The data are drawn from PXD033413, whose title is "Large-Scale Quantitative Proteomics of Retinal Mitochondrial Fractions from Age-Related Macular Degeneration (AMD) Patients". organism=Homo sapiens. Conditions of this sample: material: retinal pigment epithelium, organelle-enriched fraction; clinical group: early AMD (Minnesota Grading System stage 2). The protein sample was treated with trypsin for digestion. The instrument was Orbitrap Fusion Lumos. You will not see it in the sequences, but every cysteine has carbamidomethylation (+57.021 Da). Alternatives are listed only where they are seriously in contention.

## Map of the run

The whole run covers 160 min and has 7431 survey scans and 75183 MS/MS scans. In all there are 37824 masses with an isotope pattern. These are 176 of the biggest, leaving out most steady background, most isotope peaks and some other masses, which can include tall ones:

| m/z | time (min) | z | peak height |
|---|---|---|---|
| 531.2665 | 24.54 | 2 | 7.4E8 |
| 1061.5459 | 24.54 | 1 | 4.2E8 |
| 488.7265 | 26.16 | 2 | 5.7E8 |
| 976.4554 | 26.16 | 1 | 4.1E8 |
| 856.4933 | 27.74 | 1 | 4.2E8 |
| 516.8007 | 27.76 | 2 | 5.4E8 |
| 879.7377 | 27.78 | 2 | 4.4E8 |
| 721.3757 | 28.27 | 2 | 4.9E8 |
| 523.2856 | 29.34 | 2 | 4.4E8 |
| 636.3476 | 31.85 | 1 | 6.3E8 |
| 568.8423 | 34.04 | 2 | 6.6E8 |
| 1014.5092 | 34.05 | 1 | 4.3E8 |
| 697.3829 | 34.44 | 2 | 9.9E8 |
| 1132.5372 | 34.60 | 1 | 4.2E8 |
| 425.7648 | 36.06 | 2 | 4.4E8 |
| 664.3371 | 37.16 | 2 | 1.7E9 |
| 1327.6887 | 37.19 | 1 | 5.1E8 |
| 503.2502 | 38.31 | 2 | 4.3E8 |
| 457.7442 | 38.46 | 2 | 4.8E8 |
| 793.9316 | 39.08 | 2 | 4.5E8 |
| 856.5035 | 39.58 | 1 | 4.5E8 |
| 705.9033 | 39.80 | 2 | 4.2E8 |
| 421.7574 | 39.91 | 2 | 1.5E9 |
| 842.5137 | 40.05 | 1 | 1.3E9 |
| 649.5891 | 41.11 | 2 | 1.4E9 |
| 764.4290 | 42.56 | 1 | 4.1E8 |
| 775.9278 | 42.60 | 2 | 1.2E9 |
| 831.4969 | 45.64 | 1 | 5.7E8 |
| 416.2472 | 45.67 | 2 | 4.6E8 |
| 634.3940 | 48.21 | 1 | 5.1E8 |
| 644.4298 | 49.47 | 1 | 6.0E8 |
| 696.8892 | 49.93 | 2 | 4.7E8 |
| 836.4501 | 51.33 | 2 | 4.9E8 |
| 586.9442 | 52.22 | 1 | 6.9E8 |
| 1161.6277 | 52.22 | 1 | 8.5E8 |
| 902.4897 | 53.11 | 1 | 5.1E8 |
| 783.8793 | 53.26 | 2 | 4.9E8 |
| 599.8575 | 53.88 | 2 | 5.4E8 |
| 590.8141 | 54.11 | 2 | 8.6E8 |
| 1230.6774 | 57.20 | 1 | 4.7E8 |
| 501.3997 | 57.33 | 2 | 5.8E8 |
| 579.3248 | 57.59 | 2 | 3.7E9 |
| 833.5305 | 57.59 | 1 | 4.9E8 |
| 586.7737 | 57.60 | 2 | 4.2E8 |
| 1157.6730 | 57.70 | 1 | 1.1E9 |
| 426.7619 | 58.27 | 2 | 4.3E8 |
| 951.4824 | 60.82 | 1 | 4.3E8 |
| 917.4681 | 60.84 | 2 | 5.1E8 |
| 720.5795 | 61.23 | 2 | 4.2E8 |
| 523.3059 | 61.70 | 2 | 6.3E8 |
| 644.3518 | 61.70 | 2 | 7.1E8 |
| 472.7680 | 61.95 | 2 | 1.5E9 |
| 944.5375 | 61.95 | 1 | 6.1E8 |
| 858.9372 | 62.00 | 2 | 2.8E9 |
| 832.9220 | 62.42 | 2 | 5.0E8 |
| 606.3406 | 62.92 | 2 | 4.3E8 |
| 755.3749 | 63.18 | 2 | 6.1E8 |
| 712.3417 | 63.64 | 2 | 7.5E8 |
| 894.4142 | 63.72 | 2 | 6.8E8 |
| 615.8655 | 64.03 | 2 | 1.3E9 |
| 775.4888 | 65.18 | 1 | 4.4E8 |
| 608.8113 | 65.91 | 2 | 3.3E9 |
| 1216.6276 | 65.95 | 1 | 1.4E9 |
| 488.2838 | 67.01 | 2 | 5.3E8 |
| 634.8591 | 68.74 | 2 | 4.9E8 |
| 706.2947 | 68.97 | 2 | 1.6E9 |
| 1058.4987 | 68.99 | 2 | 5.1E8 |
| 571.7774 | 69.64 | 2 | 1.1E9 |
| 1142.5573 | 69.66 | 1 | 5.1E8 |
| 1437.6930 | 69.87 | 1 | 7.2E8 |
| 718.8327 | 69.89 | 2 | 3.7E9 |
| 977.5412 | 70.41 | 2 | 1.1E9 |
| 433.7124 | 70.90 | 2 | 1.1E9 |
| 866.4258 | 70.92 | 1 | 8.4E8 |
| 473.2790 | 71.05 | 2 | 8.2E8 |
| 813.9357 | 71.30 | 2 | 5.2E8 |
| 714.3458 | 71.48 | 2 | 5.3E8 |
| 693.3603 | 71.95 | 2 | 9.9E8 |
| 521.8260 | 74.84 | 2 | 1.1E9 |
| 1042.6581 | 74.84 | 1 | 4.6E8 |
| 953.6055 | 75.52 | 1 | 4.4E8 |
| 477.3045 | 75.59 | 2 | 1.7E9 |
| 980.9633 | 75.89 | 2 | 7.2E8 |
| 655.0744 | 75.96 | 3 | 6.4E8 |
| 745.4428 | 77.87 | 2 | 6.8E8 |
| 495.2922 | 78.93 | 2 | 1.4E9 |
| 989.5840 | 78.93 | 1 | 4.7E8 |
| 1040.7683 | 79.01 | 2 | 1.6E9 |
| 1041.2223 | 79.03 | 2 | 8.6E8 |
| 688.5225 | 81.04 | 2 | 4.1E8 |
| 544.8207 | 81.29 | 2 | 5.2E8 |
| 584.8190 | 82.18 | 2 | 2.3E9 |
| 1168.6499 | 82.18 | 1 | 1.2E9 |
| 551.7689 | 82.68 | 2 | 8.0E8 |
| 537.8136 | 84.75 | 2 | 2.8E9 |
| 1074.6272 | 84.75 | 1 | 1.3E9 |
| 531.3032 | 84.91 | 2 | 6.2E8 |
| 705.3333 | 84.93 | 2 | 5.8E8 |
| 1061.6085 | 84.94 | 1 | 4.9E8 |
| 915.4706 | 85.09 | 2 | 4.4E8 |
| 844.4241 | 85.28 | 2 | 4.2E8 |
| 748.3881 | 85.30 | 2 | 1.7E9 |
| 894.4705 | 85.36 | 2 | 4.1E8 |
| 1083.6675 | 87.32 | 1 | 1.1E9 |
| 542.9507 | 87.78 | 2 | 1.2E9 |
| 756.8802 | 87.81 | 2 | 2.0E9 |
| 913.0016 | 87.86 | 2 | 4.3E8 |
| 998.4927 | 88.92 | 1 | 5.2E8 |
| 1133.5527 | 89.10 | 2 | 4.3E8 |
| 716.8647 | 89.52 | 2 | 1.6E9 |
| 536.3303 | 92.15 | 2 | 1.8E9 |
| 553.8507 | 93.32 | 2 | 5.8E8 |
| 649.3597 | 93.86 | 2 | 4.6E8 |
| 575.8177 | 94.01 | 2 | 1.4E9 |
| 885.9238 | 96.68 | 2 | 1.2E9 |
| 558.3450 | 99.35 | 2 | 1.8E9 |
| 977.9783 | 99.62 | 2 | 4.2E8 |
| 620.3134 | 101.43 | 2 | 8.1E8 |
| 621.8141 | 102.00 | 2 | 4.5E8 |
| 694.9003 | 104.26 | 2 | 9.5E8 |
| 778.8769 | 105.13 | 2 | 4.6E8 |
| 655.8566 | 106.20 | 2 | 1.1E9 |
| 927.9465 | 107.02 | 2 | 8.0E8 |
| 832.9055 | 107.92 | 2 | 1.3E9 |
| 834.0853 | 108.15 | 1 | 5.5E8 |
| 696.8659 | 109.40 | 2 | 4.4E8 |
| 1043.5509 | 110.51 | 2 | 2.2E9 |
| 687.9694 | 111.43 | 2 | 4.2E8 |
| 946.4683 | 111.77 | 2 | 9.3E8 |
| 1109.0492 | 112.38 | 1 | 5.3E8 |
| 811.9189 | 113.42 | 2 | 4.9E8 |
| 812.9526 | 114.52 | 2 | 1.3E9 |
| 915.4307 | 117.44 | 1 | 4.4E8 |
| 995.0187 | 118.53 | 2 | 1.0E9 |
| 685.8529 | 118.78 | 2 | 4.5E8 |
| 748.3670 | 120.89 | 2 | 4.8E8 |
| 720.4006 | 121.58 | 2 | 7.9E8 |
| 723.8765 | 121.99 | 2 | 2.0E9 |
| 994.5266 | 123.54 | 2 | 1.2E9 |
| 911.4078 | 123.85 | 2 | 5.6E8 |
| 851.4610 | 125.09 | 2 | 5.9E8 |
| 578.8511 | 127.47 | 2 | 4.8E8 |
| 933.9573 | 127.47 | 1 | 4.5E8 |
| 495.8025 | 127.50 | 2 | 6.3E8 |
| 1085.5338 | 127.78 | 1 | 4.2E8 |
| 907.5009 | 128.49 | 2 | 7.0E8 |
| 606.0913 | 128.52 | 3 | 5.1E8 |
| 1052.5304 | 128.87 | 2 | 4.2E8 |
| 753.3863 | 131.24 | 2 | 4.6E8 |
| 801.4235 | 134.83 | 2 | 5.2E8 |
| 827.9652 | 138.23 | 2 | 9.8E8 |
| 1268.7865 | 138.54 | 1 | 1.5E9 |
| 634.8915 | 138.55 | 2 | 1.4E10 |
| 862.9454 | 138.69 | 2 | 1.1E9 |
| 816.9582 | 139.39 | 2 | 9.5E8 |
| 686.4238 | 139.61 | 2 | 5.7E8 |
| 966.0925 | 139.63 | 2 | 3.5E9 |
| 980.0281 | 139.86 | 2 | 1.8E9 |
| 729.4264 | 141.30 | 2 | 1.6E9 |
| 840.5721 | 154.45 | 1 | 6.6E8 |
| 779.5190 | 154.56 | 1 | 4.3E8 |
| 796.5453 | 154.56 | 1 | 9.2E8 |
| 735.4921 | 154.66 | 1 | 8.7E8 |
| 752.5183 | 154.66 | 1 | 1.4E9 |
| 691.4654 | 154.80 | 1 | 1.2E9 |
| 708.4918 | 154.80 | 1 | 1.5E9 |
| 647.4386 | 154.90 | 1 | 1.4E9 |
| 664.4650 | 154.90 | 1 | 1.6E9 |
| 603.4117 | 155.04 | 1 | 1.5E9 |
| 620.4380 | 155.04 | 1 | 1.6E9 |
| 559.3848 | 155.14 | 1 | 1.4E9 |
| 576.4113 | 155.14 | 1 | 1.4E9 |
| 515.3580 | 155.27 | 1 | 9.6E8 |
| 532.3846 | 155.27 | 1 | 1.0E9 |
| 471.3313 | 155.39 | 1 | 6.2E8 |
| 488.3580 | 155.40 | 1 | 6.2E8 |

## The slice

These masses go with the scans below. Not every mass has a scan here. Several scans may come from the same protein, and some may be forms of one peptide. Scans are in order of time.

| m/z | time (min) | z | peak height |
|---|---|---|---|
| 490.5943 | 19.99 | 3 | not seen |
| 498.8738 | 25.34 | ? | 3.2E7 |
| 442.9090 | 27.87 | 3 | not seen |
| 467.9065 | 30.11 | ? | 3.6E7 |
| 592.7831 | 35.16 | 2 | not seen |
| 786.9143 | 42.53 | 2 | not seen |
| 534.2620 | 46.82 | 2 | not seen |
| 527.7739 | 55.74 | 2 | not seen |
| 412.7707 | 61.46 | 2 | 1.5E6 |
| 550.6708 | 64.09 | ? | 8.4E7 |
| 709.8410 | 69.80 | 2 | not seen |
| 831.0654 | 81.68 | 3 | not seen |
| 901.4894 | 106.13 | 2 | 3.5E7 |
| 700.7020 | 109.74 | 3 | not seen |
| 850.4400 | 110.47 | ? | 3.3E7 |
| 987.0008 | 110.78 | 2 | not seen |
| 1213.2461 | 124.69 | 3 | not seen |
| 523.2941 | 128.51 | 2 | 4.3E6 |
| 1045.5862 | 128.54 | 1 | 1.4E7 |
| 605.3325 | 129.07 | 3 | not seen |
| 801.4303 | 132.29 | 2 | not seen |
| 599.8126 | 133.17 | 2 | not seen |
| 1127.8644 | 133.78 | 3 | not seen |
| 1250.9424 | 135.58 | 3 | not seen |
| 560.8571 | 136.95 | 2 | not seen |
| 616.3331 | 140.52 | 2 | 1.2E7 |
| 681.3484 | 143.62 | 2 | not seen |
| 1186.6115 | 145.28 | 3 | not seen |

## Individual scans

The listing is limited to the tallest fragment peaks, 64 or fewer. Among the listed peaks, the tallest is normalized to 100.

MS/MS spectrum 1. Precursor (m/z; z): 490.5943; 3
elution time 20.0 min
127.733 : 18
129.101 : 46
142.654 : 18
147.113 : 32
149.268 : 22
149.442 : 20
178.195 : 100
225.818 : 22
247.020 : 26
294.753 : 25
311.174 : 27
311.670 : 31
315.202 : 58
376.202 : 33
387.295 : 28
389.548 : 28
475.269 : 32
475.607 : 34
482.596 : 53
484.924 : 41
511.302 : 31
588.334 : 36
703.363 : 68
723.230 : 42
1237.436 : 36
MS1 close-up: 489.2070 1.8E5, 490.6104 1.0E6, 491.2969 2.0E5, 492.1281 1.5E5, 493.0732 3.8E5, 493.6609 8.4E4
Assigned peaks:
147.113 y1 +K
315.202 y3 +PA
588.334 y6 +VSS
703.363 y7 +D
511.302 b4
129.101 y1-H2O
311.174 b5-H2O 2+
311.670 b5-NH3 2+
484.924 precursor-NH3 3+
Candidate: KRPEQQDVSSPAK
Posterior probability: 0.90
Runners-up: nothing close

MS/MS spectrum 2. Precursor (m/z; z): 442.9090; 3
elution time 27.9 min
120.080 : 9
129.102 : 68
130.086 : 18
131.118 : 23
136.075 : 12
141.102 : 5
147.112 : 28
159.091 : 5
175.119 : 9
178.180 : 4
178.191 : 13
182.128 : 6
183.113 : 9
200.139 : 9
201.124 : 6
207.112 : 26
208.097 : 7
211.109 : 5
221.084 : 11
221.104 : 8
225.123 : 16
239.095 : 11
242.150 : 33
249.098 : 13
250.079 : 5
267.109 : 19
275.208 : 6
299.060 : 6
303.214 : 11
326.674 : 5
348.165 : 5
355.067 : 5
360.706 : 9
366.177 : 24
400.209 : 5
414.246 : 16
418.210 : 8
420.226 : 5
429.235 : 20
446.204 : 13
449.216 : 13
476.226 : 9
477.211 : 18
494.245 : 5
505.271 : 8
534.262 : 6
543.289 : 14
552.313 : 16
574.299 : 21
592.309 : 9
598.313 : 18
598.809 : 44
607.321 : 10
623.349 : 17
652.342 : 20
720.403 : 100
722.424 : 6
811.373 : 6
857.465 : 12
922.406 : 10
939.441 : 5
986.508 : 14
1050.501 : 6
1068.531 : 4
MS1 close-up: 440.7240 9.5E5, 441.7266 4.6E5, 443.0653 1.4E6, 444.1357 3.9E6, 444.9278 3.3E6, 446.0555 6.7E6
Assigned peaks:
147.112 y1 +K
275.208 y2 +K
552.313 y5 +GGY
623.349 y6 +A
720.403 y7 +P
360.706 y7 2+
857.465 y8 +H
429.235 y8 2+
986.508 y9 +E
543.289 y10 2+ +V
242.150 b2 +IQ
607.321 b5 +VEH
129.102 y1-H2O
130.086 y1-NH3
598.313 y11-H2O 2+
598.809 y11-NH3 2+
225.123 b2-NH3
249.098 EH-H2O internal
267.109 EH internal
348.165 VEH-H2O internal
366.177 VEH internal
446.204 PAGGY internal
574.299 PAGGYK internal
136.075 immonium Y
Candidate: IQVEHPAGGYKK
Posterior probability: 0.99
Runners-up: nothing close

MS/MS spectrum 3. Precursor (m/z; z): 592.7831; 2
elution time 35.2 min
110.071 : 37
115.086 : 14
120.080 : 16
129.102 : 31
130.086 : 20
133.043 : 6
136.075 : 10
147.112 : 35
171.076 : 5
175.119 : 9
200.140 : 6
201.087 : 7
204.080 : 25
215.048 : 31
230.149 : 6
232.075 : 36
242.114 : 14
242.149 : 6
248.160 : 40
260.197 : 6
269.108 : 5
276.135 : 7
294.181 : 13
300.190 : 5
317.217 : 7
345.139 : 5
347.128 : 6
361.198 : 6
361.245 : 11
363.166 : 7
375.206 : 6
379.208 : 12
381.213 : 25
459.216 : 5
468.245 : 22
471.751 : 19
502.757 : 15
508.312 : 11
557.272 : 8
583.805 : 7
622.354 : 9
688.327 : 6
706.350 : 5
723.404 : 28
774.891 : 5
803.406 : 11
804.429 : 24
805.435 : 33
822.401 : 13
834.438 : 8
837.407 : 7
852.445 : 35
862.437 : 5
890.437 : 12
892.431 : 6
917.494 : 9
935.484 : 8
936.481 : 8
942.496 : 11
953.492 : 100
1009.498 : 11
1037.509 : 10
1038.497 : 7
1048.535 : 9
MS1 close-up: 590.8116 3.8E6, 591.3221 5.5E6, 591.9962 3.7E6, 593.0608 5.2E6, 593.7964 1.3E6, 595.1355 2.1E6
Assigned peaks:
147.112 y1 +K
248.160 y2 +T
361.245 y3 +I
508.312 y4 +F
622.354 y5 +N
723.404 y6 +T
852.445 y7 +E
953.492 y8 +T
232.075 b2 +AC
129.102 y1-H2O
130.086 y1-NH3
230.149 y2-H2O
834.438 y7-H2O
935.484 y8-H2O
468.245 y8-H2O 2+
204.080 a2
345.139 ETN internal
363.166 TNF internal
120.080 immonium F
133.043 immonium C(cam)
936.481 y8-H2O 13C
Candidate: ACTETNFITK
Posterior probability: 0.99
Runners-up: nothing close

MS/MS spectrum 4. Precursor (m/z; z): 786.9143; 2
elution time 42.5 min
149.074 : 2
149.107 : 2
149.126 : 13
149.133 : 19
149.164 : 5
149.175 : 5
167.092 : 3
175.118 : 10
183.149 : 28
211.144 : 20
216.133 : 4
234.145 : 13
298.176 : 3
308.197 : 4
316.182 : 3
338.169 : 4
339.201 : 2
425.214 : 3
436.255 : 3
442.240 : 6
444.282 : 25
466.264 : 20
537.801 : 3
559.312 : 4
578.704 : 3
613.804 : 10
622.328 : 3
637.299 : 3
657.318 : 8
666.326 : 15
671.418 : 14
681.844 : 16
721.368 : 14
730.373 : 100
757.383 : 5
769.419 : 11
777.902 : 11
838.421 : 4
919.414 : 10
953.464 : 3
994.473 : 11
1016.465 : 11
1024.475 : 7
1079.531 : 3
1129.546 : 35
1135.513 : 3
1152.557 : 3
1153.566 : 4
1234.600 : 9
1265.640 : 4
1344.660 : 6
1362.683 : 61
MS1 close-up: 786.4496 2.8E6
Assigned peaks:
234.145 y2 +SK
444.282 y4 +PI
559.312 y5 +D
838.421 y7 +KE[+21.9819]
953.464 y8 +D
1152.557 y10 +QA
1265.640 y11 +L
1362.683 y12 +P
681.844 y12 2+
730.373 y13 2+ +P
211.144 b2 +IP
308.197 b3 +P
1129.546 b10
613.804 b11 2+ +P
216.133 y2-H2O
1135.513 y10-NH3
1344.660 y12-H2O
721.368 y13-H2O 2+
183.149 a2
777.902 precursor-H2O 2+
298.176 PIS internal
339.201 PLQ internal
436.255 PPLQ internal
1153.566 y10 13C
Candidate: IPPLQADKEDPISK, carrying a sodium ion in place of a proton (+21.982 Da) at an undetermined site
Posterior probability: 0.90
Runners-up: nothing close

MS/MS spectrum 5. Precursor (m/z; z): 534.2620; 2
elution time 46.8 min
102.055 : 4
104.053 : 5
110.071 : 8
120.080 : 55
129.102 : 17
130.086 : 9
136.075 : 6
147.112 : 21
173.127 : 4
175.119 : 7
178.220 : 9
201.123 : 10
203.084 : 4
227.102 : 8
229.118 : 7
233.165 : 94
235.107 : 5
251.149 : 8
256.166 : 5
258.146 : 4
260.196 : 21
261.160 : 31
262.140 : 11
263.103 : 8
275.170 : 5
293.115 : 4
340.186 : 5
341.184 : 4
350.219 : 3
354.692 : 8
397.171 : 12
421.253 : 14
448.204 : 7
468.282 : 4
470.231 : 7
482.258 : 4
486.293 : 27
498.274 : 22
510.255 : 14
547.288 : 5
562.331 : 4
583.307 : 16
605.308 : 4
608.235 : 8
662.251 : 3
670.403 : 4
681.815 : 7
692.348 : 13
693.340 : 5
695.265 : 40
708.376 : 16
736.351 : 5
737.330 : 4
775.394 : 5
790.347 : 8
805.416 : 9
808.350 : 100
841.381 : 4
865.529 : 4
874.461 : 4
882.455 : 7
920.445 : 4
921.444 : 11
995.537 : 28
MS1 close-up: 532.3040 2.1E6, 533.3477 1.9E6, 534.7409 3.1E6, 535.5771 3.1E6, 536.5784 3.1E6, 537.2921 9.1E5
Assigned peaks:
147.112 y1 +K
605.308 y5
692.348 y6 +S
805.416 y7 +L
920.445 y8 +D
263.103 b2 +FD
129.102 y1-H2O
130.086 y1-NH3
235.107 a2
104.053 immonium M
120.080 immonium F
Candidate: FDLSAQQMK
Posterior probability: 0.95
Runners-up: nothing close
Probably mixed in: FILSCADDK, 2+, precursor 534.75. Ions: b2 261.160, y2 262.140, y4 448.204, y5 608.235, y6 695.265, y7 808.350

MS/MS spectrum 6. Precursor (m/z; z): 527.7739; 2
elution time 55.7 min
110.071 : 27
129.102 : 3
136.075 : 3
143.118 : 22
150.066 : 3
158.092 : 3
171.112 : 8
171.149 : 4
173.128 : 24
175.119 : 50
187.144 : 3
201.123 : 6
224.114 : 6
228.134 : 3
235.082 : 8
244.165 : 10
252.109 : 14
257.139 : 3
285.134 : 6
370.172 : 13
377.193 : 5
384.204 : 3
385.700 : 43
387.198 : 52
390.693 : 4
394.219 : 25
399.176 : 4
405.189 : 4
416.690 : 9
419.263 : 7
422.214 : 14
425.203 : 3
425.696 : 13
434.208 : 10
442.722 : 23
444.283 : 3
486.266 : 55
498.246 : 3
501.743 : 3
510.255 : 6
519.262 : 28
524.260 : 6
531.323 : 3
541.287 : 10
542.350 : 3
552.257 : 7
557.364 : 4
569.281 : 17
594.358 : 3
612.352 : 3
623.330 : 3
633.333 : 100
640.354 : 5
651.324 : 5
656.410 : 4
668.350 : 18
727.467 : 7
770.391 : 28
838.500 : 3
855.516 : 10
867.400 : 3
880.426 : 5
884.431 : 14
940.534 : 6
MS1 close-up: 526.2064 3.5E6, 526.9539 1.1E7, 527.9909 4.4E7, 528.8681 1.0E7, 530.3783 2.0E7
Assigned peaks:
175.119 y1 +R
387.198 y3 +PD
486.266 y4 +V
633.333 y5 +F
770.391 y6 +H
385.700 y6 2+
884.431 y7 +N
442.722 y7 2+
171.112 b2 +GL
422.214 b4 +NH
569.281 b5 +F
668.350 b6 +V
880.426 b8 +PD
158.092 y1-NH3
370.172 y3-NH3
434.208 y7-NH3 2+
405.189 b4-NH3
552.257 b5-NH3
651.324 b6-NH3
143.118 a2
394.219 a4
541.287 a5
640.354 a6
519.262 precursor-NH3 2+
224.114 NH-CO internal
228.134 LN internal
252.109 NH internal
257.139 HF-CO internal
285.134 HF internal
384.204 HFV internal
399.176 NHF internal
498.246 NHFV internal
110.071 immonium H
Candidate: GLNHFVPDR
Posterior probability: 0.99
Runners-up: nothing close

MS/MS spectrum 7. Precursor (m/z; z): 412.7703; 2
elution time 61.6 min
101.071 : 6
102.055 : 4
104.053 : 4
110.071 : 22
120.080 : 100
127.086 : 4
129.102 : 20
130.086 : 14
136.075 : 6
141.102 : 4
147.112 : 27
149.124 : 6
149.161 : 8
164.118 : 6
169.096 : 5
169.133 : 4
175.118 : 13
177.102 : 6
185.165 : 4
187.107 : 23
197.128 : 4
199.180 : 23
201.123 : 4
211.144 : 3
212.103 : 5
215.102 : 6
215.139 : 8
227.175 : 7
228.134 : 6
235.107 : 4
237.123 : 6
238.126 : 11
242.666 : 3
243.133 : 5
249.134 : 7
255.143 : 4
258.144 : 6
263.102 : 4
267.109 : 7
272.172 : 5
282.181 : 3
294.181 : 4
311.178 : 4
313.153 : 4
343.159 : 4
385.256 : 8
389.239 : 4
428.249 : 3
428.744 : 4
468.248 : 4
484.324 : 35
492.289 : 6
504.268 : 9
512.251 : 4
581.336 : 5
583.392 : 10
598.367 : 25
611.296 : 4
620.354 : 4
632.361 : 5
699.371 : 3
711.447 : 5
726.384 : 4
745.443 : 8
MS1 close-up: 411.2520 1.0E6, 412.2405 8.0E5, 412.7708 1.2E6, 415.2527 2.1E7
Assigned peaks:
175.118 y1 +R
484.324 y4 +PLV
242.666 y4 2+
598.367 y5 +N
711.447 y6 +L
227.175 b2 +LL
581.336 y5-NH3
199.180 a2
Candidate: LLNPLVR
Posterior probability: 0.95
Runners-up: nothing close

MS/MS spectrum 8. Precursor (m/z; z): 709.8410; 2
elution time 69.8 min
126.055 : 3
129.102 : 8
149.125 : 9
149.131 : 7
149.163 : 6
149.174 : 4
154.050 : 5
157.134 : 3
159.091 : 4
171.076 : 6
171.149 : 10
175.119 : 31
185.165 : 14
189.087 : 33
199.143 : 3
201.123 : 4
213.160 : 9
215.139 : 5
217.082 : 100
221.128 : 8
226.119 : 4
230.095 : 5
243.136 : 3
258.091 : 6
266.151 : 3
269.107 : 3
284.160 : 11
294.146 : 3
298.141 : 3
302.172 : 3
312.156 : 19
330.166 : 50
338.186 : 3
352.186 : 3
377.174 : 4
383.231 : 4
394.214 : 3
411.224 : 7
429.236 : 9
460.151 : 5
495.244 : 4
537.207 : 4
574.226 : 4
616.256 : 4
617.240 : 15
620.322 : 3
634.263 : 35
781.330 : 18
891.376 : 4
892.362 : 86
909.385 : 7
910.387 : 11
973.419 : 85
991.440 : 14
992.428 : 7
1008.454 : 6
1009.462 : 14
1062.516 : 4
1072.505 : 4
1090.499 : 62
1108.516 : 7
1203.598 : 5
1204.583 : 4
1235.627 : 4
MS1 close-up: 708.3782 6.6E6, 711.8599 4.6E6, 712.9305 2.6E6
Assigned peaks: no assignments
Candidate: no peptide assigned

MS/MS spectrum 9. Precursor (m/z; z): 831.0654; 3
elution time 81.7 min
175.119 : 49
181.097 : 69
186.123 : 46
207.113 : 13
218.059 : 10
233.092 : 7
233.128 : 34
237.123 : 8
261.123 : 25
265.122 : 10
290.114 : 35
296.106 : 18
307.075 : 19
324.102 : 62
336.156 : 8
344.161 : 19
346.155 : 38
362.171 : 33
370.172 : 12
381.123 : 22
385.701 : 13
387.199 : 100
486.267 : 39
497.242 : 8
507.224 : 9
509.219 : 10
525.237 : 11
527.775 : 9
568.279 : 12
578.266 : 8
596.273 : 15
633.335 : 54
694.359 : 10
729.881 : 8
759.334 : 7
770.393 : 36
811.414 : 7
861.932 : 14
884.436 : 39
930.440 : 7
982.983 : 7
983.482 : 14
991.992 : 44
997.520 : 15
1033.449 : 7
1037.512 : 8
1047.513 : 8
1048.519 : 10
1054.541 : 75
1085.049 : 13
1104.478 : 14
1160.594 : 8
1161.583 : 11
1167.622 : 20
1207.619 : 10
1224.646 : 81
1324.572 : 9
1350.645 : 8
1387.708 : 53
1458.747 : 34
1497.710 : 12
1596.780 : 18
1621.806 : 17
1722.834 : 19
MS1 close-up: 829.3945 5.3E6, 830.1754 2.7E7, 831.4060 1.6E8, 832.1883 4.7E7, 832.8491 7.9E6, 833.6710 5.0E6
Relative to scan 6, this peptide measures about 1436.64 Da heavier. Recurring here: that scan's y1, y3, y4, y5, y6, y6 2+ and y7.
Assigned peaks:
175.119 y1 +R
387.199 y3 +PD
486.267 y4 +V
633.335 y5 +F
770.393 y6 +H
385.701 y6 2+
884.436 y7 +N
997.520 y8 +L
1054.541 y9 +G
527.775 y9 2+
1167.622 y10 +L
1224.646 y11 +G
1387.708 y12 +Y
694.359 y12 2+
1458.747 y13 +A
729.881 y13 2+
1621.806 y14 +Y
811.414 y14 2+
861.932 y15 2+ +T
991.992 y17 2+ +PY
324.102 b2 +YC
381.123 b3 +G
509.219 b4 +K
1033.449 b8
1104.478 b9 +A
1324.572 b11 +YG
370.172 y3-NH3
1037.512 y9-NH3
1207.619 y11-NH3
982.983 y17-H2O 2+
983.482 y17-NH3 2+
296.106 a2
186.123 GK internal
218.059 CG internal
233.128 PY-CO internal
261.123 PY internal
336.156 TYA internal
344.161 PYT-H2O internal
346.155 CGK internal
362.171 PYT internal
525.237 PYTY internal
596.273 PYTYA internal
759.334 PYTYAY internal
Candidate: YCGKPYTYAYGLGLNHFVPDR
Posterior probability: 0.99
Runners-up: nothing close

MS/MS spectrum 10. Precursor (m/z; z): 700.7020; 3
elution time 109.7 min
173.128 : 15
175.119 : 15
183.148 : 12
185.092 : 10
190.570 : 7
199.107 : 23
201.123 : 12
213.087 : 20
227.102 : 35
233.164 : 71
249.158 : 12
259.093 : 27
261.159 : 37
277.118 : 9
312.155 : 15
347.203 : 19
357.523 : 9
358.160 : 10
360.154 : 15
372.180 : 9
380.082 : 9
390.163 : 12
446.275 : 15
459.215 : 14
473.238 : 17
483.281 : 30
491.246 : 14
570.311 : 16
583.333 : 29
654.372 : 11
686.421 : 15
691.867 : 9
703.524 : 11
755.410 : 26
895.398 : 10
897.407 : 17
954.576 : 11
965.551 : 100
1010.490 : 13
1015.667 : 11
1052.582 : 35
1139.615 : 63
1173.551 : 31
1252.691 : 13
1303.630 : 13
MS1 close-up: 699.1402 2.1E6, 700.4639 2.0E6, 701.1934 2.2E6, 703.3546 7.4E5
Assigned peaks:
347.203 y3 +TGR[+14.0157]
446.275 y4 +V
583.333 y5 +H
654.372 y6 +A
755.410 y7 +T
965.551 y9 +PL
483.281 y9 2+
1052.582 y10 +S
1139.615 y11 +S
570.311 y11 2+
1252.691 y12 +L
261.159 b2 +LF
491.246 b4 +ET
473.238 b4-H2O
233.164 a2
173.128 TV-CO internal
185.092 SP internal
201.123 TV internal
259.093 EE internal
277.118 FE internal
358.160 VEE internal
Candidate: LFETVEELSSPLTAHVTGR[+14.0157]
Posterior probability: 0.65
Runners-up: nothing close

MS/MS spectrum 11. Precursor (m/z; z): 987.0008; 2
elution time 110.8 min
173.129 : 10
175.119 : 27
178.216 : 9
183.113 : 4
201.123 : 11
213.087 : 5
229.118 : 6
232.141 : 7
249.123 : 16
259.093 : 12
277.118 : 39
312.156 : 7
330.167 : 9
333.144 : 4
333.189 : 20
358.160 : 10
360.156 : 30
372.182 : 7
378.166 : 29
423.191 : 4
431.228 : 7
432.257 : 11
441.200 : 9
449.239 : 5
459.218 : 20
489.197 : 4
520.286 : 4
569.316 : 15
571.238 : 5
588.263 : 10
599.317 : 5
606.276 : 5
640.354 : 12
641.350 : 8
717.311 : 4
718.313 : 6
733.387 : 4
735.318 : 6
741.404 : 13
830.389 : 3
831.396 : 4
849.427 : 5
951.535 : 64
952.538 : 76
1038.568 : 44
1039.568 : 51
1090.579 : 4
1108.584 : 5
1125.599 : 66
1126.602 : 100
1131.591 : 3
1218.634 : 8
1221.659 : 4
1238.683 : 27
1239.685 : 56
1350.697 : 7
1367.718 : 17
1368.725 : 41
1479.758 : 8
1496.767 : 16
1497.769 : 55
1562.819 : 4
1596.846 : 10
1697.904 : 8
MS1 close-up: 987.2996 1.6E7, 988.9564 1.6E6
Assigned peaks:
175.119 y1 +R
232.141 y2 +G
333.189 y3 +T
432.257 y4 +V
569.316 y5 +H
640.354 y6 +A
741.404 y7 +T
951.535 y9 +PL
1038.568 y10 +S
1125.599 y11 +S
1238.683 y12 +L
1367.718 y13 +E
1496.767 y14 +E
277.118 b2 +FE
378.166 b3 +T
606.276 b5 +VE
735.318 b6 +E
1108.584 y11-NH3
1221.659 y12-NH3
1350.697 y13-NH3
360.156 b3-H2O
588.263 b5-H2O
717.311 b6-H2O
830.389 b7-H2O
249.123 a2
173.129 TV-CO internal
183.113 TV-H2O internal
201.123 TV internal
229.118 VE internal
259.093 EE internal
312.156 ETV-H2O internal
330.167 ETV internal
358.160 VEE internal
520.286 PLTAH internal
952.538 y9 13C
1039.568 y10 13C
Candidate: FETVEELSSPLTAHVTGR
Posterior probability: 0.99
Runners-up: nothing close

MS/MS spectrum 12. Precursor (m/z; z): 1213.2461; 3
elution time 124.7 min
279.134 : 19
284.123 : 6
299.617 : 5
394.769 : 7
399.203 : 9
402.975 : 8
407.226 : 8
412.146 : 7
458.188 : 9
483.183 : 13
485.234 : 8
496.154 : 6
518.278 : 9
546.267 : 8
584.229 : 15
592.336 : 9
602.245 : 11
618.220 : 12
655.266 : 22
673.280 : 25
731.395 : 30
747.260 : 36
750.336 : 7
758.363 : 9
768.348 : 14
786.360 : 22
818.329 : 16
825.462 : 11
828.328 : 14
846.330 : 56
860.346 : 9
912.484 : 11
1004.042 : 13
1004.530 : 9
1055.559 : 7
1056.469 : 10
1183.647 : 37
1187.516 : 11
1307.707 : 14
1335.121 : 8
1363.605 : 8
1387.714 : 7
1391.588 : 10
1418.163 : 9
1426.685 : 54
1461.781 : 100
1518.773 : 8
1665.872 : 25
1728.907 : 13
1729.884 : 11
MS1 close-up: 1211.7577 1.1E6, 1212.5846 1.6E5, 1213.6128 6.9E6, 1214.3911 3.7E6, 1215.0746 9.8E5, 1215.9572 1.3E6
Assigned peaks:
279.134 y2 +PY
407.226 y3 +K
825.462 y7
912.484 y8 +S
1307.707 y12
1461.781 y14 +PG
731.395 y14 2+
1665.872 y16 +GF
1004.042 y19 2+ +PLM
1426.685 y27 2+
1518.773 y29 2+ +AL
602.245 b7
673.280 b8 +A
786.360 b9 +L
1418.163 y27-NH3 2+
284.123 b3-H2O
584.229 b7-H2O
655.266 b8-H2O
768.348 b9-H2O
758.363 a9
399.203 PLMG internal
458.188 PSGSE internal
618.220 PSGSEC internal
Candidate: ATEGGGEALPSGSECEVPLMGFPGPGLQSPLHAKPY
Posterior probability: 0.90
Runners-up: nothing close

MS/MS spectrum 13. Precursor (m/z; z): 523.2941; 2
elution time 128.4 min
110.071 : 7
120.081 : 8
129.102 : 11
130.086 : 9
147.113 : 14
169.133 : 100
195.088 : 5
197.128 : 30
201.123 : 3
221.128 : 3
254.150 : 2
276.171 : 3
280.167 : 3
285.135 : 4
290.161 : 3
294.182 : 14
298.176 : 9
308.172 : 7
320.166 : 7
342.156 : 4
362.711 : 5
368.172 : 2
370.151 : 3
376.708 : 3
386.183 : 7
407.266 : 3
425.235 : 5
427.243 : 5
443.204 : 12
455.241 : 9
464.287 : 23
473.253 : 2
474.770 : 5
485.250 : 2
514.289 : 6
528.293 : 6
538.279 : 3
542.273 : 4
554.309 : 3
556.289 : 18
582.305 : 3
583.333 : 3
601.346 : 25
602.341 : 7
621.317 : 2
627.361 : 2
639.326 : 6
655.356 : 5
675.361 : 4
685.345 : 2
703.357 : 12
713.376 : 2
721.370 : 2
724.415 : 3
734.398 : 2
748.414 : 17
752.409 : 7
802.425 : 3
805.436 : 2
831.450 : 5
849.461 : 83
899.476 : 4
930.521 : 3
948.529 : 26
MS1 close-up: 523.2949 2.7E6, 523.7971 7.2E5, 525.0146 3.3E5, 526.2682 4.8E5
Assigned peaks:
147.113 y1 +K
294.182 y2 +F
407.266 y3 +L
464.287 y4 +G
601.346 y5 +H
748.414 y6 +F
849.461 y7 +T
425.235 y7 2+
948.529 y8 +V
474.770 y8 2+
197.128 b2 +PV
298.176 b3 +T
582.305 b5 +FH
639.326 b6 +G
320.166 b6 2+
752.409 b7 +L
376.708 b7 2+
899.476 b8 +F
129.102 y1-H2O
130.086 y1-NH3
276.171 y2-H2O
831.450 y7-H2O
930.521 y8-H2O
280.167 b3-H2O
621.317 b6-H2O
734.398 b7-H2O
169.133 a2
554.309 a5
724.415 a7
514.289 precursor-H2O 2+
195.088 HG internal
201.123 VT internal
285.135 FH internal
308.172 HGL internal
342.156 FHG internal
368.172 TFH-H2O internal
386.183 TFH internal
443.204 TFHG internal
455.241 FHGL internal
485.250 VTFH internal
110.071 immonium H
120.081 immonium F
Candidate: PVTFHGLFK
Posterior probability: 0.99
Runners-up: nothing close

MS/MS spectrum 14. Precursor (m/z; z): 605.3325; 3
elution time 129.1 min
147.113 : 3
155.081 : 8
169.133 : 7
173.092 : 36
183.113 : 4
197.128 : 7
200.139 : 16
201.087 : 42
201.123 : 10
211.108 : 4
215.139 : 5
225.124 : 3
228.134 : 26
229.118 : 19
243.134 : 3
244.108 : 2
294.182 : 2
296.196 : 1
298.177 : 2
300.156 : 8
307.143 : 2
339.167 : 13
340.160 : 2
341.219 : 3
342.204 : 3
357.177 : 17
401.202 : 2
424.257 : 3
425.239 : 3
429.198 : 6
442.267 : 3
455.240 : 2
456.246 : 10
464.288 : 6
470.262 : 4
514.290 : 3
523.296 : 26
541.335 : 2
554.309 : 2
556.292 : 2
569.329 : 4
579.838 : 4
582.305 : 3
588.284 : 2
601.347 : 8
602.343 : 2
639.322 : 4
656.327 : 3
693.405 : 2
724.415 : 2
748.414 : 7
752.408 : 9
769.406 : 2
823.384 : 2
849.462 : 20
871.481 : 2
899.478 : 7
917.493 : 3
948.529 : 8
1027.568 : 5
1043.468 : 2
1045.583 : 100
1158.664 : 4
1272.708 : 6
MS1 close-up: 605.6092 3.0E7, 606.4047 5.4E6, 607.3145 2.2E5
Relative to scan 13, the neutral mass is about 768.40 Da heavier. The peaks in common include scan 13's y1, y2, y4, y5, y6, y7, y7 2+ and y8.
Assigned peaks:
147.113 y1 +K
294.182 y2 +F
464.288 y4 +GL
601.347 y5 +H
748.414 y6 +F
849.462 y7 +T
425.239 y7 2+
948.529 y8 +V
1045.583 y9 +P
523.296 y9 2+
1158.664 y10 +I
579.838 y10 2+
1272.708 y11 +N
693.405 y12 2+ +I
201.087 b2 +AE
300.156 b3 +V
429.198 b4 +E
656.327 b6 +IN
769.406 b7 +I
1027.568 y9-H2O
514.290 y9-H2O 2+
173.092 a2
401.202 a4
169.133 PV-CO internal
183.113 VT-H2O internal
197.128 PV internal
200.139 IN-CO internal
201.123 VT internal
211.108 EV-H2O internal
215.139 EI-CO internal
225.124 EI-H2O internal
228.134 IN internal
229.118 EV internal
243.134 EI internal
298.177 PVT internal
339.167 EIN-H2O internal
341.219 INI internal
342.204 VEI internal
357.177 EIN internal
424.257 NIPV internal
455.240 FHGL internal
456.246 VEIN internal
470.262 EINI internal
582.305 PVTFH internal
639.322 PVTFHG internal
Candidate: AEVEINIPVTFHGLFK
Posterior probability: 0.99
Runners-up: nothing close

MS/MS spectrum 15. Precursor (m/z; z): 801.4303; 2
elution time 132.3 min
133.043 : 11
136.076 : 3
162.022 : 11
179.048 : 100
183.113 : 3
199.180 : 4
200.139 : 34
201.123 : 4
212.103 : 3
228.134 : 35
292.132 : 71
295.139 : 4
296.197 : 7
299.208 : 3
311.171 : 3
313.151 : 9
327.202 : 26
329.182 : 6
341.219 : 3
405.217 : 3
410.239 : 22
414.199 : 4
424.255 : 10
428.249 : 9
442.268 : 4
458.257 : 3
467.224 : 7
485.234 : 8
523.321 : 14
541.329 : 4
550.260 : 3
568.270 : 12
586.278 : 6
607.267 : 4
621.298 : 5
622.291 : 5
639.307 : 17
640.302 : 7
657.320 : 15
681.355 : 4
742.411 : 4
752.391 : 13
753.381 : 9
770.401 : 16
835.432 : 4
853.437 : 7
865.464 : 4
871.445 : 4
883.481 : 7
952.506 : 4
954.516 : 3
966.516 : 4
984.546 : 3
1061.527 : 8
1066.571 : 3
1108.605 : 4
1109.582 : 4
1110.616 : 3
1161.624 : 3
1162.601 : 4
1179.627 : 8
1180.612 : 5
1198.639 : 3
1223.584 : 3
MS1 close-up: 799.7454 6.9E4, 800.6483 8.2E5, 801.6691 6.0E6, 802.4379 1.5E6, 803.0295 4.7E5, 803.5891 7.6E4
Assigned peaks:
179.048 y1 +C
292.132 y2 +L
405.217 y3 +I
1061.527 y10
228.134 b2 +NL
327.202 b3 +V
428.249 b4 +T
541.329 b5 +L
954.516 b9
410.239 b4-H2O
523.321 b5-H2O
1108.605 b11-H2O
1109.582 b11-NH3
1179.627 b12-H2O
1180.612 b12-NH3
200.139 a2
299.208 a3
183.113 VT-H2O internal
201.123 VT internal
212.103 PN internal
295.139 PNT-H2O internal
313.151 PNT internal
414.199 PNTT internal
485.234 PNTTA internal
586.278 PNTTAT internal
133.043 immonium C(cam)
Candidate: NLVTLPNTTATAILC
Posterior probability: 0.99
Runners-up: nothing close

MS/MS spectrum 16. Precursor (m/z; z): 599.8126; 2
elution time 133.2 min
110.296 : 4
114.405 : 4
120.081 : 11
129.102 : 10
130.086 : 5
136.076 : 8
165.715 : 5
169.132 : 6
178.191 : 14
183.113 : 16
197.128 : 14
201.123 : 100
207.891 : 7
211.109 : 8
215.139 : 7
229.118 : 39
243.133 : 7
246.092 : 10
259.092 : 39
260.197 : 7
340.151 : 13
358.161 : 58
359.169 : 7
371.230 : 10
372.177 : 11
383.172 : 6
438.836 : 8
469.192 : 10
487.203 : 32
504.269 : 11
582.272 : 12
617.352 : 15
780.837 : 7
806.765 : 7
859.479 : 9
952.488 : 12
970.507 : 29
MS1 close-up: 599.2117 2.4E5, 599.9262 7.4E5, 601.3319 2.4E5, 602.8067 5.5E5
Assigned peaks:
260.197 y2 +LK
504.269 y4 +DE
617.352 y5 +I
859.479 y7 +EI
970.507 y8 +E[-18.0106]
229.118 b2 +DI
340.151 b3 +E[-18.0106]
469.192 b4 +E
582.272 b5 +I
129.102 y1-H2O
130.086 y1-NH3
371.230 y3-H2O
952.488 y8-H2O
211.109 b2-H2O
201.123 a2
215.139 EI-CO internal
243.133 EI internal
358.161 IDE internal
Candidate: DIE[-18.0106]EIIDELK
Posterior probability: 0.85
Runners-up: DIEE[-18.0106]IIDELK (confidence 0.05)
The peaks do not settle the modification site.

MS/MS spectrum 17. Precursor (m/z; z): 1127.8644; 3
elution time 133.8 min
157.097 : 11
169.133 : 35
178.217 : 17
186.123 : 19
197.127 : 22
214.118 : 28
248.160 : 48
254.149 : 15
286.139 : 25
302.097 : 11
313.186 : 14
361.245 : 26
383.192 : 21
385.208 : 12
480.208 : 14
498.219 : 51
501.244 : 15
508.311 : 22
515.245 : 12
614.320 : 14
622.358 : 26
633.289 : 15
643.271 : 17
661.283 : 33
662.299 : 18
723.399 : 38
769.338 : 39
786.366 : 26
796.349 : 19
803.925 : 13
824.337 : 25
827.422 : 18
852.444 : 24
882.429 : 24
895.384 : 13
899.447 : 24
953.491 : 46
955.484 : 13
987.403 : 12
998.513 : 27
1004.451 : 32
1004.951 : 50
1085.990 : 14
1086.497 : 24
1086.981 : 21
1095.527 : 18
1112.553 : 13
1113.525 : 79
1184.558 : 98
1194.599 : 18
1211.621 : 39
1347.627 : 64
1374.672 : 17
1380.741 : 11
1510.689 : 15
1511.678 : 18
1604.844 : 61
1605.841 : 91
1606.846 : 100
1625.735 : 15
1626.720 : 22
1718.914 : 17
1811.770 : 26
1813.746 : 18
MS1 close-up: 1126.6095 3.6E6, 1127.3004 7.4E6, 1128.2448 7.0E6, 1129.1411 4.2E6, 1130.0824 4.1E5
Relative to scan 3, the neutral mass is about 2197.02 Da heavier. Recurring here: that scan's y2, y3, y4, y5, y6, y7 and y8.
Assigned peaks:
248.160 y2 +TK
361.245 y3 +I
508.311 y4 +F
622.358 y5 +N
723.399 y6 +T
852.444 y7 +E
953.491 y8 +T
1113.525 y9 +C
1184.558 y10 +A
1347.627 y11 +Y
1510.689 y12 +Y
1625.735 y13 +D
1811.770 y15 +GE
1004.451 y17 2+ +PV
1085.990 y18 2+ +Y
157.097 b2 +GV
286.139 b3 +E
385.208 b4 +V
786.366 b8
899.447 b9 +L
998.513 b10 +V
1112.553 b11 +N
1211.621 b12 +V
1374.672 b13 +Y
769.338 b8-NH3
882.429 b9-NH3
1095.527 b11-NH3
1194.599 b12-NH3
169.133 PV-CO internal
186.123 VN-CO internal
197.127 PV internal
214.118 VN internal
254.149 PVG internal
302.097 GED internal
313.186 VNV internal
383.192 PVGE internal
498.219 PVGED internal
661.283 PVGEDY internal
1004.951 y17 2+ 13C
1086.497 y18 2+ 13C
Candidate: GVEVTDNALVNVYPVGEDYYACTETNFITK
Posterior probability: 0.99
Runners-up: nothing close

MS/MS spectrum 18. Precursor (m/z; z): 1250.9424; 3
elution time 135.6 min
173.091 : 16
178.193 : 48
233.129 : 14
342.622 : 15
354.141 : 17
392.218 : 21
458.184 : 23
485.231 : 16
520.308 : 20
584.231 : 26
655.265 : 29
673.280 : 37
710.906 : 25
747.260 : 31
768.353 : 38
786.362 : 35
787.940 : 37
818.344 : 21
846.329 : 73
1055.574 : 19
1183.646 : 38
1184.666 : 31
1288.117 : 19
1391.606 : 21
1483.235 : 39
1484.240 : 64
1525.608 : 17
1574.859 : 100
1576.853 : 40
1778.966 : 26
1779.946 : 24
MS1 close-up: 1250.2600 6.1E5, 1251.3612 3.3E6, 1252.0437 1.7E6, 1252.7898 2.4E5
Compared with scan 12, the neutral mass is about 113.09 Da heavier. The peaks in common include that scan's b8 and b9. Moved by the same mass, divided by the ion's charge: that scan's y2 to 392.218 (y3 here), y3 to 520.308 (y4 here), y14 to 1574.859 (y15 here), y14 2+ to 787.940 (y15 2+ here), y16 to 1778.966 (y17 here).
Assigned peaks:
392.218 y3 +PYI
520.308 y4 +K
710.906 y13 2+
1574.859 y15 +PG
787.940 y15 2+
1778.966 y17 +GF
1483.235 y28 2+
173.091 b2 +AT
673.280 b8
786.362 b9 +L
584.231 b7-H2O
655.265 b8-H2O
768.353 b9-H2O
Candidate: ATEGGGEALPSGSECEVPLMGFPGPGLQSPLHAKPYI
Posterior probability: 0.60
Runners-up: nothing close

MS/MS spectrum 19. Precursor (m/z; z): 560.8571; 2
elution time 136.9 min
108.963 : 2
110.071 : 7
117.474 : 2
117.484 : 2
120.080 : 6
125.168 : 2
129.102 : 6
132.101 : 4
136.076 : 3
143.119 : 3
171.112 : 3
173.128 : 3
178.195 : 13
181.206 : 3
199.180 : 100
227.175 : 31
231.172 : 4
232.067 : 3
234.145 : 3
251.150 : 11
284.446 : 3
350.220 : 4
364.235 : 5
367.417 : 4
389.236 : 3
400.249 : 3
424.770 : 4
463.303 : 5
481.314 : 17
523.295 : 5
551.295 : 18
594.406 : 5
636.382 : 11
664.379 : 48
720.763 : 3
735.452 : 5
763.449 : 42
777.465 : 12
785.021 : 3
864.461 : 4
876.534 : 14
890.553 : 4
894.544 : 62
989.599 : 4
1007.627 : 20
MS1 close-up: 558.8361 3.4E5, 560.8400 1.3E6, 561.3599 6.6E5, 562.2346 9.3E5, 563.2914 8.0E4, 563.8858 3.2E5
Assigned peaks:
132.101 y1 +L
231.172 y2 +V
481.314 y4 +HL
594.406 y5 +L
894.544 y9
1007.627 y10 +L
227.175 b2 +IL
777.465 b8
389.236 b8 2+
890.553 b9 +L
989.599 b10 +V
463.303 y4-H2O
876.534 y9-H2O
199.180 a2
143.119 LG-CO internal
171.112 LG internal
251.150 LH internal
350.220 VLH internal
364.235 LHL internal
110.071 immonium H
Candidate: ILGGSVLHLVL
Posterior probability: 0.99
Runners-up: nothing close

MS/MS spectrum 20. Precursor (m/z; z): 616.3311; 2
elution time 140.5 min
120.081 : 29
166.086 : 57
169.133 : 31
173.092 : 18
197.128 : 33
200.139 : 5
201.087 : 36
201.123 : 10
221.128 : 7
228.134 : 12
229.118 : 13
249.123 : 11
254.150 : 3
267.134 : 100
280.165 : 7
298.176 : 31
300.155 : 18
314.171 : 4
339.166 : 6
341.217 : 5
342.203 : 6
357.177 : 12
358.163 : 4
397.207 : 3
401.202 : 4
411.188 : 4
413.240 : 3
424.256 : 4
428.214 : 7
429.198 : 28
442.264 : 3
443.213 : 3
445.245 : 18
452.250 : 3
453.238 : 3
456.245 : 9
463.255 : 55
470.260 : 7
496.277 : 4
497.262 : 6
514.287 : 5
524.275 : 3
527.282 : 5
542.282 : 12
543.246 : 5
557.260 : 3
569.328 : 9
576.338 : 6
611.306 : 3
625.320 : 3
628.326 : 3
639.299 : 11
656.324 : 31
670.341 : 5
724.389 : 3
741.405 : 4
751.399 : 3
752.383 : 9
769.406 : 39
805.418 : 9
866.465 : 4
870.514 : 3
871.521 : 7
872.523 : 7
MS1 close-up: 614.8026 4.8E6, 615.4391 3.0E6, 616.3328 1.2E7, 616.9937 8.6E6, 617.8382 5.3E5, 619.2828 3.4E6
Compared with scan 14, this peptide measures about 582.33 Da lighter. The peaks in common include scan 14's b2, b3, b4, b6 and b7. Moved by the same mass: that scan's y6 to 166.086 (y1 here), y7 to 267.134 (y2 here), y9 to 463.255 (y4 here), y10 to 576.338 (y5 here).
Assigned peaks:
166.086 y1 +F
267.134 y2 +T
463.255 y4 +PV
576.338 y5 +I
201.087 b2 +AE
300.155 b3 +V
429.198 b4 +E
542.282 b5 +I
656.324 b6 +N
769.406 b7 +I
866.465 b8 +P
249.123 y2-H2O
445.245 y4-H2O
411.188 b4-H2O
524.275 b5-H2O
639.299 b6-NH3
751.399 b7-H2O
752.383 b7-NH3
173.092 a2
401.202 a4
514.287 a5
628.326 a6
169.133 PV-CO internal
197.128 PV internal
200.139 IN-CO internal
201.123 VT internal
228.134 IN internal
229.118 EV internal
280.165 PVT-H2O internal
298.176 PVT internal
339.166 EIN-H2O internal
341.217 INI internal
342.203 VEI internal
357.177 EIN internal
358.163 EVE internal
424.256 NIPV internal
456.245 VEIN internal
470.260 EINI internal
120.081 immonium F
Candidate: AEVEINIPVTF
Posterior probability: 0.99
Runners-up: nothing close

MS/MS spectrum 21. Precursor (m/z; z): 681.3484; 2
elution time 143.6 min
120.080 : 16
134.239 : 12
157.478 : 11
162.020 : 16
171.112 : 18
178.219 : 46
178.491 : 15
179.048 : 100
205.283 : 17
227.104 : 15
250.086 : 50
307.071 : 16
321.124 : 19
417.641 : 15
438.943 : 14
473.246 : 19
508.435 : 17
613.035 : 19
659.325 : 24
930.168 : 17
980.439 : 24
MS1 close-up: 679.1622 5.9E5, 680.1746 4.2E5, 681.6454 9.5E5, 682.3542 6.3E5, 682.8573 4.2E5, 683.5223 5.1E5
Assigned peaks:
179.048 y1 +C
250.086 y2 +A
321.124 y3 +A
171.112 b2 +VA
227.104 PE internal
120.080 immonium F
Candidate: VAVPEFVWLAAC
Posterior probability: 0.85
Runners-up: nothing close

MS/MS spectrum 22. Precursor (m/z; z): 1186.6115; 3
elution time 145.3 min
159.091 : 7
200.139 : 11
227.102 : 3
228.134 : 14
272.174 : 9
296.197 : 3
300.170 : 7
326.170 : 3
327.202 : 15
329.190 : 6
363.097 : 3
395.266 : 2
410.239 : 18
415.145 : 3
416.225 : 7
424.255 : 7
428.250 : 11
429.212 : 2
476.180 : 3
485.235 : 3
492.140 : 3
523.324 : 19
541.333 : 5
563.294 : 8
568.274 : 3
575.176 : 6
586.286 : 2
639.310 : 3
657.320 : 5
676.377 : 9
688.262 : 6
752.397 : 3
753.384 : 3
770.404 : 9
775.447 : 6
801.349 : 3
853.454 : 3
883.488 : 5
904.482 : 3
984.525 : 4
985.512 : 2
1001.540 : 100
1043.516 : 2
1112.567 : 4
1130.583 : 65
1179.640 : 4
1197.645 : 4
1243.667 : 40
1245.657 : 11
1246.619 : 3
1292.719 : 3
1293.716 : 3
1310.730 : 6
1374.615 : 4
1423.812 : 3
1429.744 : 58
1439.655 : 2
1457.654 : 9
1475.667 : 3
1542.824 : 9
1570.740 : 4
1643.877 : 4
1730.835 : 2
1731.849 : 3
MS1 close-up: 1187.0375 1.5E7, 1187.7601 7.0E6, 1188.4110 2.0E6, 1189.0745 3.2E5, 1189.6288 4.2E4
Against scan 15, the neutral mass is about 1955.97 Da heavier. Shared peaks include that scan's b2, b3, b4 and b5.
Assigned peaks:
272.174 y2 +PR
329.190 y3 +G
416.225 y4 +S
563.294 y5 +F
676.377 y6 +L
775.447 y7 +V
904.482 y8 +E
1001.540 y9 +P
1130.583 y10 +E
1243.667 y11 +L
1429.744 y12 +W
1542.824 y13 +I
1643.877 y14 +T
228.134 b2 +NL
327.202 b3 +V
428.250 b4 +T
541.333 b5 +L
1197.645 b12
1310.730 b13 +I
1423.812 b14 +L
1112.567 y10-H2O
410.239 b4-H2O
523.324 b5-H2O
1179.640 b12-H2O
1292.719 b13-H2O
200.139 a2
227.102 EP internal
300.170 IW internal
326.170 PEV internal
363.097 CSD internal
429.212 WLE internal
476.180 LCSD internal
485.235 PNTTA internal
492.140 CSDE internal
586.286 PNTTAT internal
159.091 immonium W
1293.716 b13-H2O 13C
Candidate: NLVTLPNTTATAILCSDETIWLEPEVLFSGPR
Posterior probability: 0.99
Runners-up: nothing close

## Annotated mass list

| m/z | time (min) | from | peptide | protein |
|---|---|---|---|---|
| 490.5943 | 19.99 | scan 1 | KRPEQQDVSSPAK | WNK2 |
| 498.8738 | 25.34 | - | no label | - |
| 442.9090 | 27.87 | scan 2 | IQVEHPAGGYKK | RPE65 |
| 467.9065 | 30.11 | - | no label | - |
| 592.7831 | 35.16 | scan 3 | ACTETNFITK | RPE65 |
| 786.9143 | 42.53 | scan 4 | IPPLQADKEDPISK and a sodium ion in place of a proton (+21.982 Da), position not fixed by the fragments | RPE65 |
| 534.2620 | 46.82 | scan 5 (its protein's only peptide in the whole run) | FDLSAQQMK | BBS5 (rests on one peptide) |
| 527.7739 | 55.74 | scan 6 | GLNHFVPDR | RPE65 |
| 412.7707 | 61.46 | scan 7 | LLNPLVR | WNK2 |
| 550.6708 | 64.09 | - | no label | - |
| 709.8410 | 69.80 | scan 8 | no label | - |
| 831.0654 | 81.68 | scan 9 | YCGKPYTYAYGLGLNHFVPDR | RPE65 |
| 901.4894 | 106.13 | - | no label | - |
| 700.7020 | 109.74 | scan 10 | LFETVEELSSPLTAHVTGR[+14.0157] (uncertain) | RPE65, if the peptide is right |
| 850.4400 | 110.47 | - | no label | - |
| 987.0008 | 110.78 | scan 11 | FETVEELSSPLTAHVTGR | RPE65 |
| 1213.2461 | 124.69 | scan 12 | ATEGGGEALPSGSECEVPLMGFPGPGLQSPLHAKPY | VASN |
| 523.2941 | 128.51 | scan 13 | PVTFHGLFK | RPE65 |
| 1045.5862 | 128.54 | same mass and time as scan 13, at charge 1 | PVTFHGLFK | RPE65 |
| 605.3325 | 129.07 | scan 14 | AEVEINIPVTFHGLFK | RPE65 |
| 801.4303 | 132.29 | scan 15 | NLVTLPNTTATAILC | RPE65 |
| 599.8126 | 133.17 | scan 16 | DIE[-18.0106]EIIDELK (site uncertain) | NDUFV2 |
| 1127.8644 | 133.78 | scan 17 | GVEVTDNALVNVYPVGEDYYACTETNFITK | RPE65 |
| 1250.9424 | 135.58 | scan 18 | ATEGGGEALPSGSECEVPLMGFPGPGLQSPLHAKPYI (uncertain) | VASN, if the peptide is right |
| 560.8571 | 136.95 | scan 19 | ILGGSVLHLVL | NEDD8 |
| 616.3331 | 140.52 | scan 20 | AEVEINIPVTF | RPE65 |
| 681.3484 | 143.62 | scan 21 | VAVPEFVWLAAC | ENDOD1 |
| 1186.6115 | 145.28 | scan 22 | NLVTLPNTTATAILCSDETIWLEPEVLFSGPR | RPE65 |

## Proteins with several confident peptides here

- Scans 1 and 7: 2 peptides of Serine/threonine-protein kinase WNK2 (WNK2, Q9Y3S1). These scans cover residues 1768-1780 and 1996-2002 of its 2297 residues.
- Scans 2, 3, 4, 6, 9, 11, 13, 14, 15, 17, 20 and 22: 12 peptides of Retinoid isomerohydrolase (RPE65, Q16518). These scans cover residues 3-14, 16-33, 125-154, 209-222, 382-413, 426-446 and 516-531 of its 533 residues. Scan 10 may belong here too.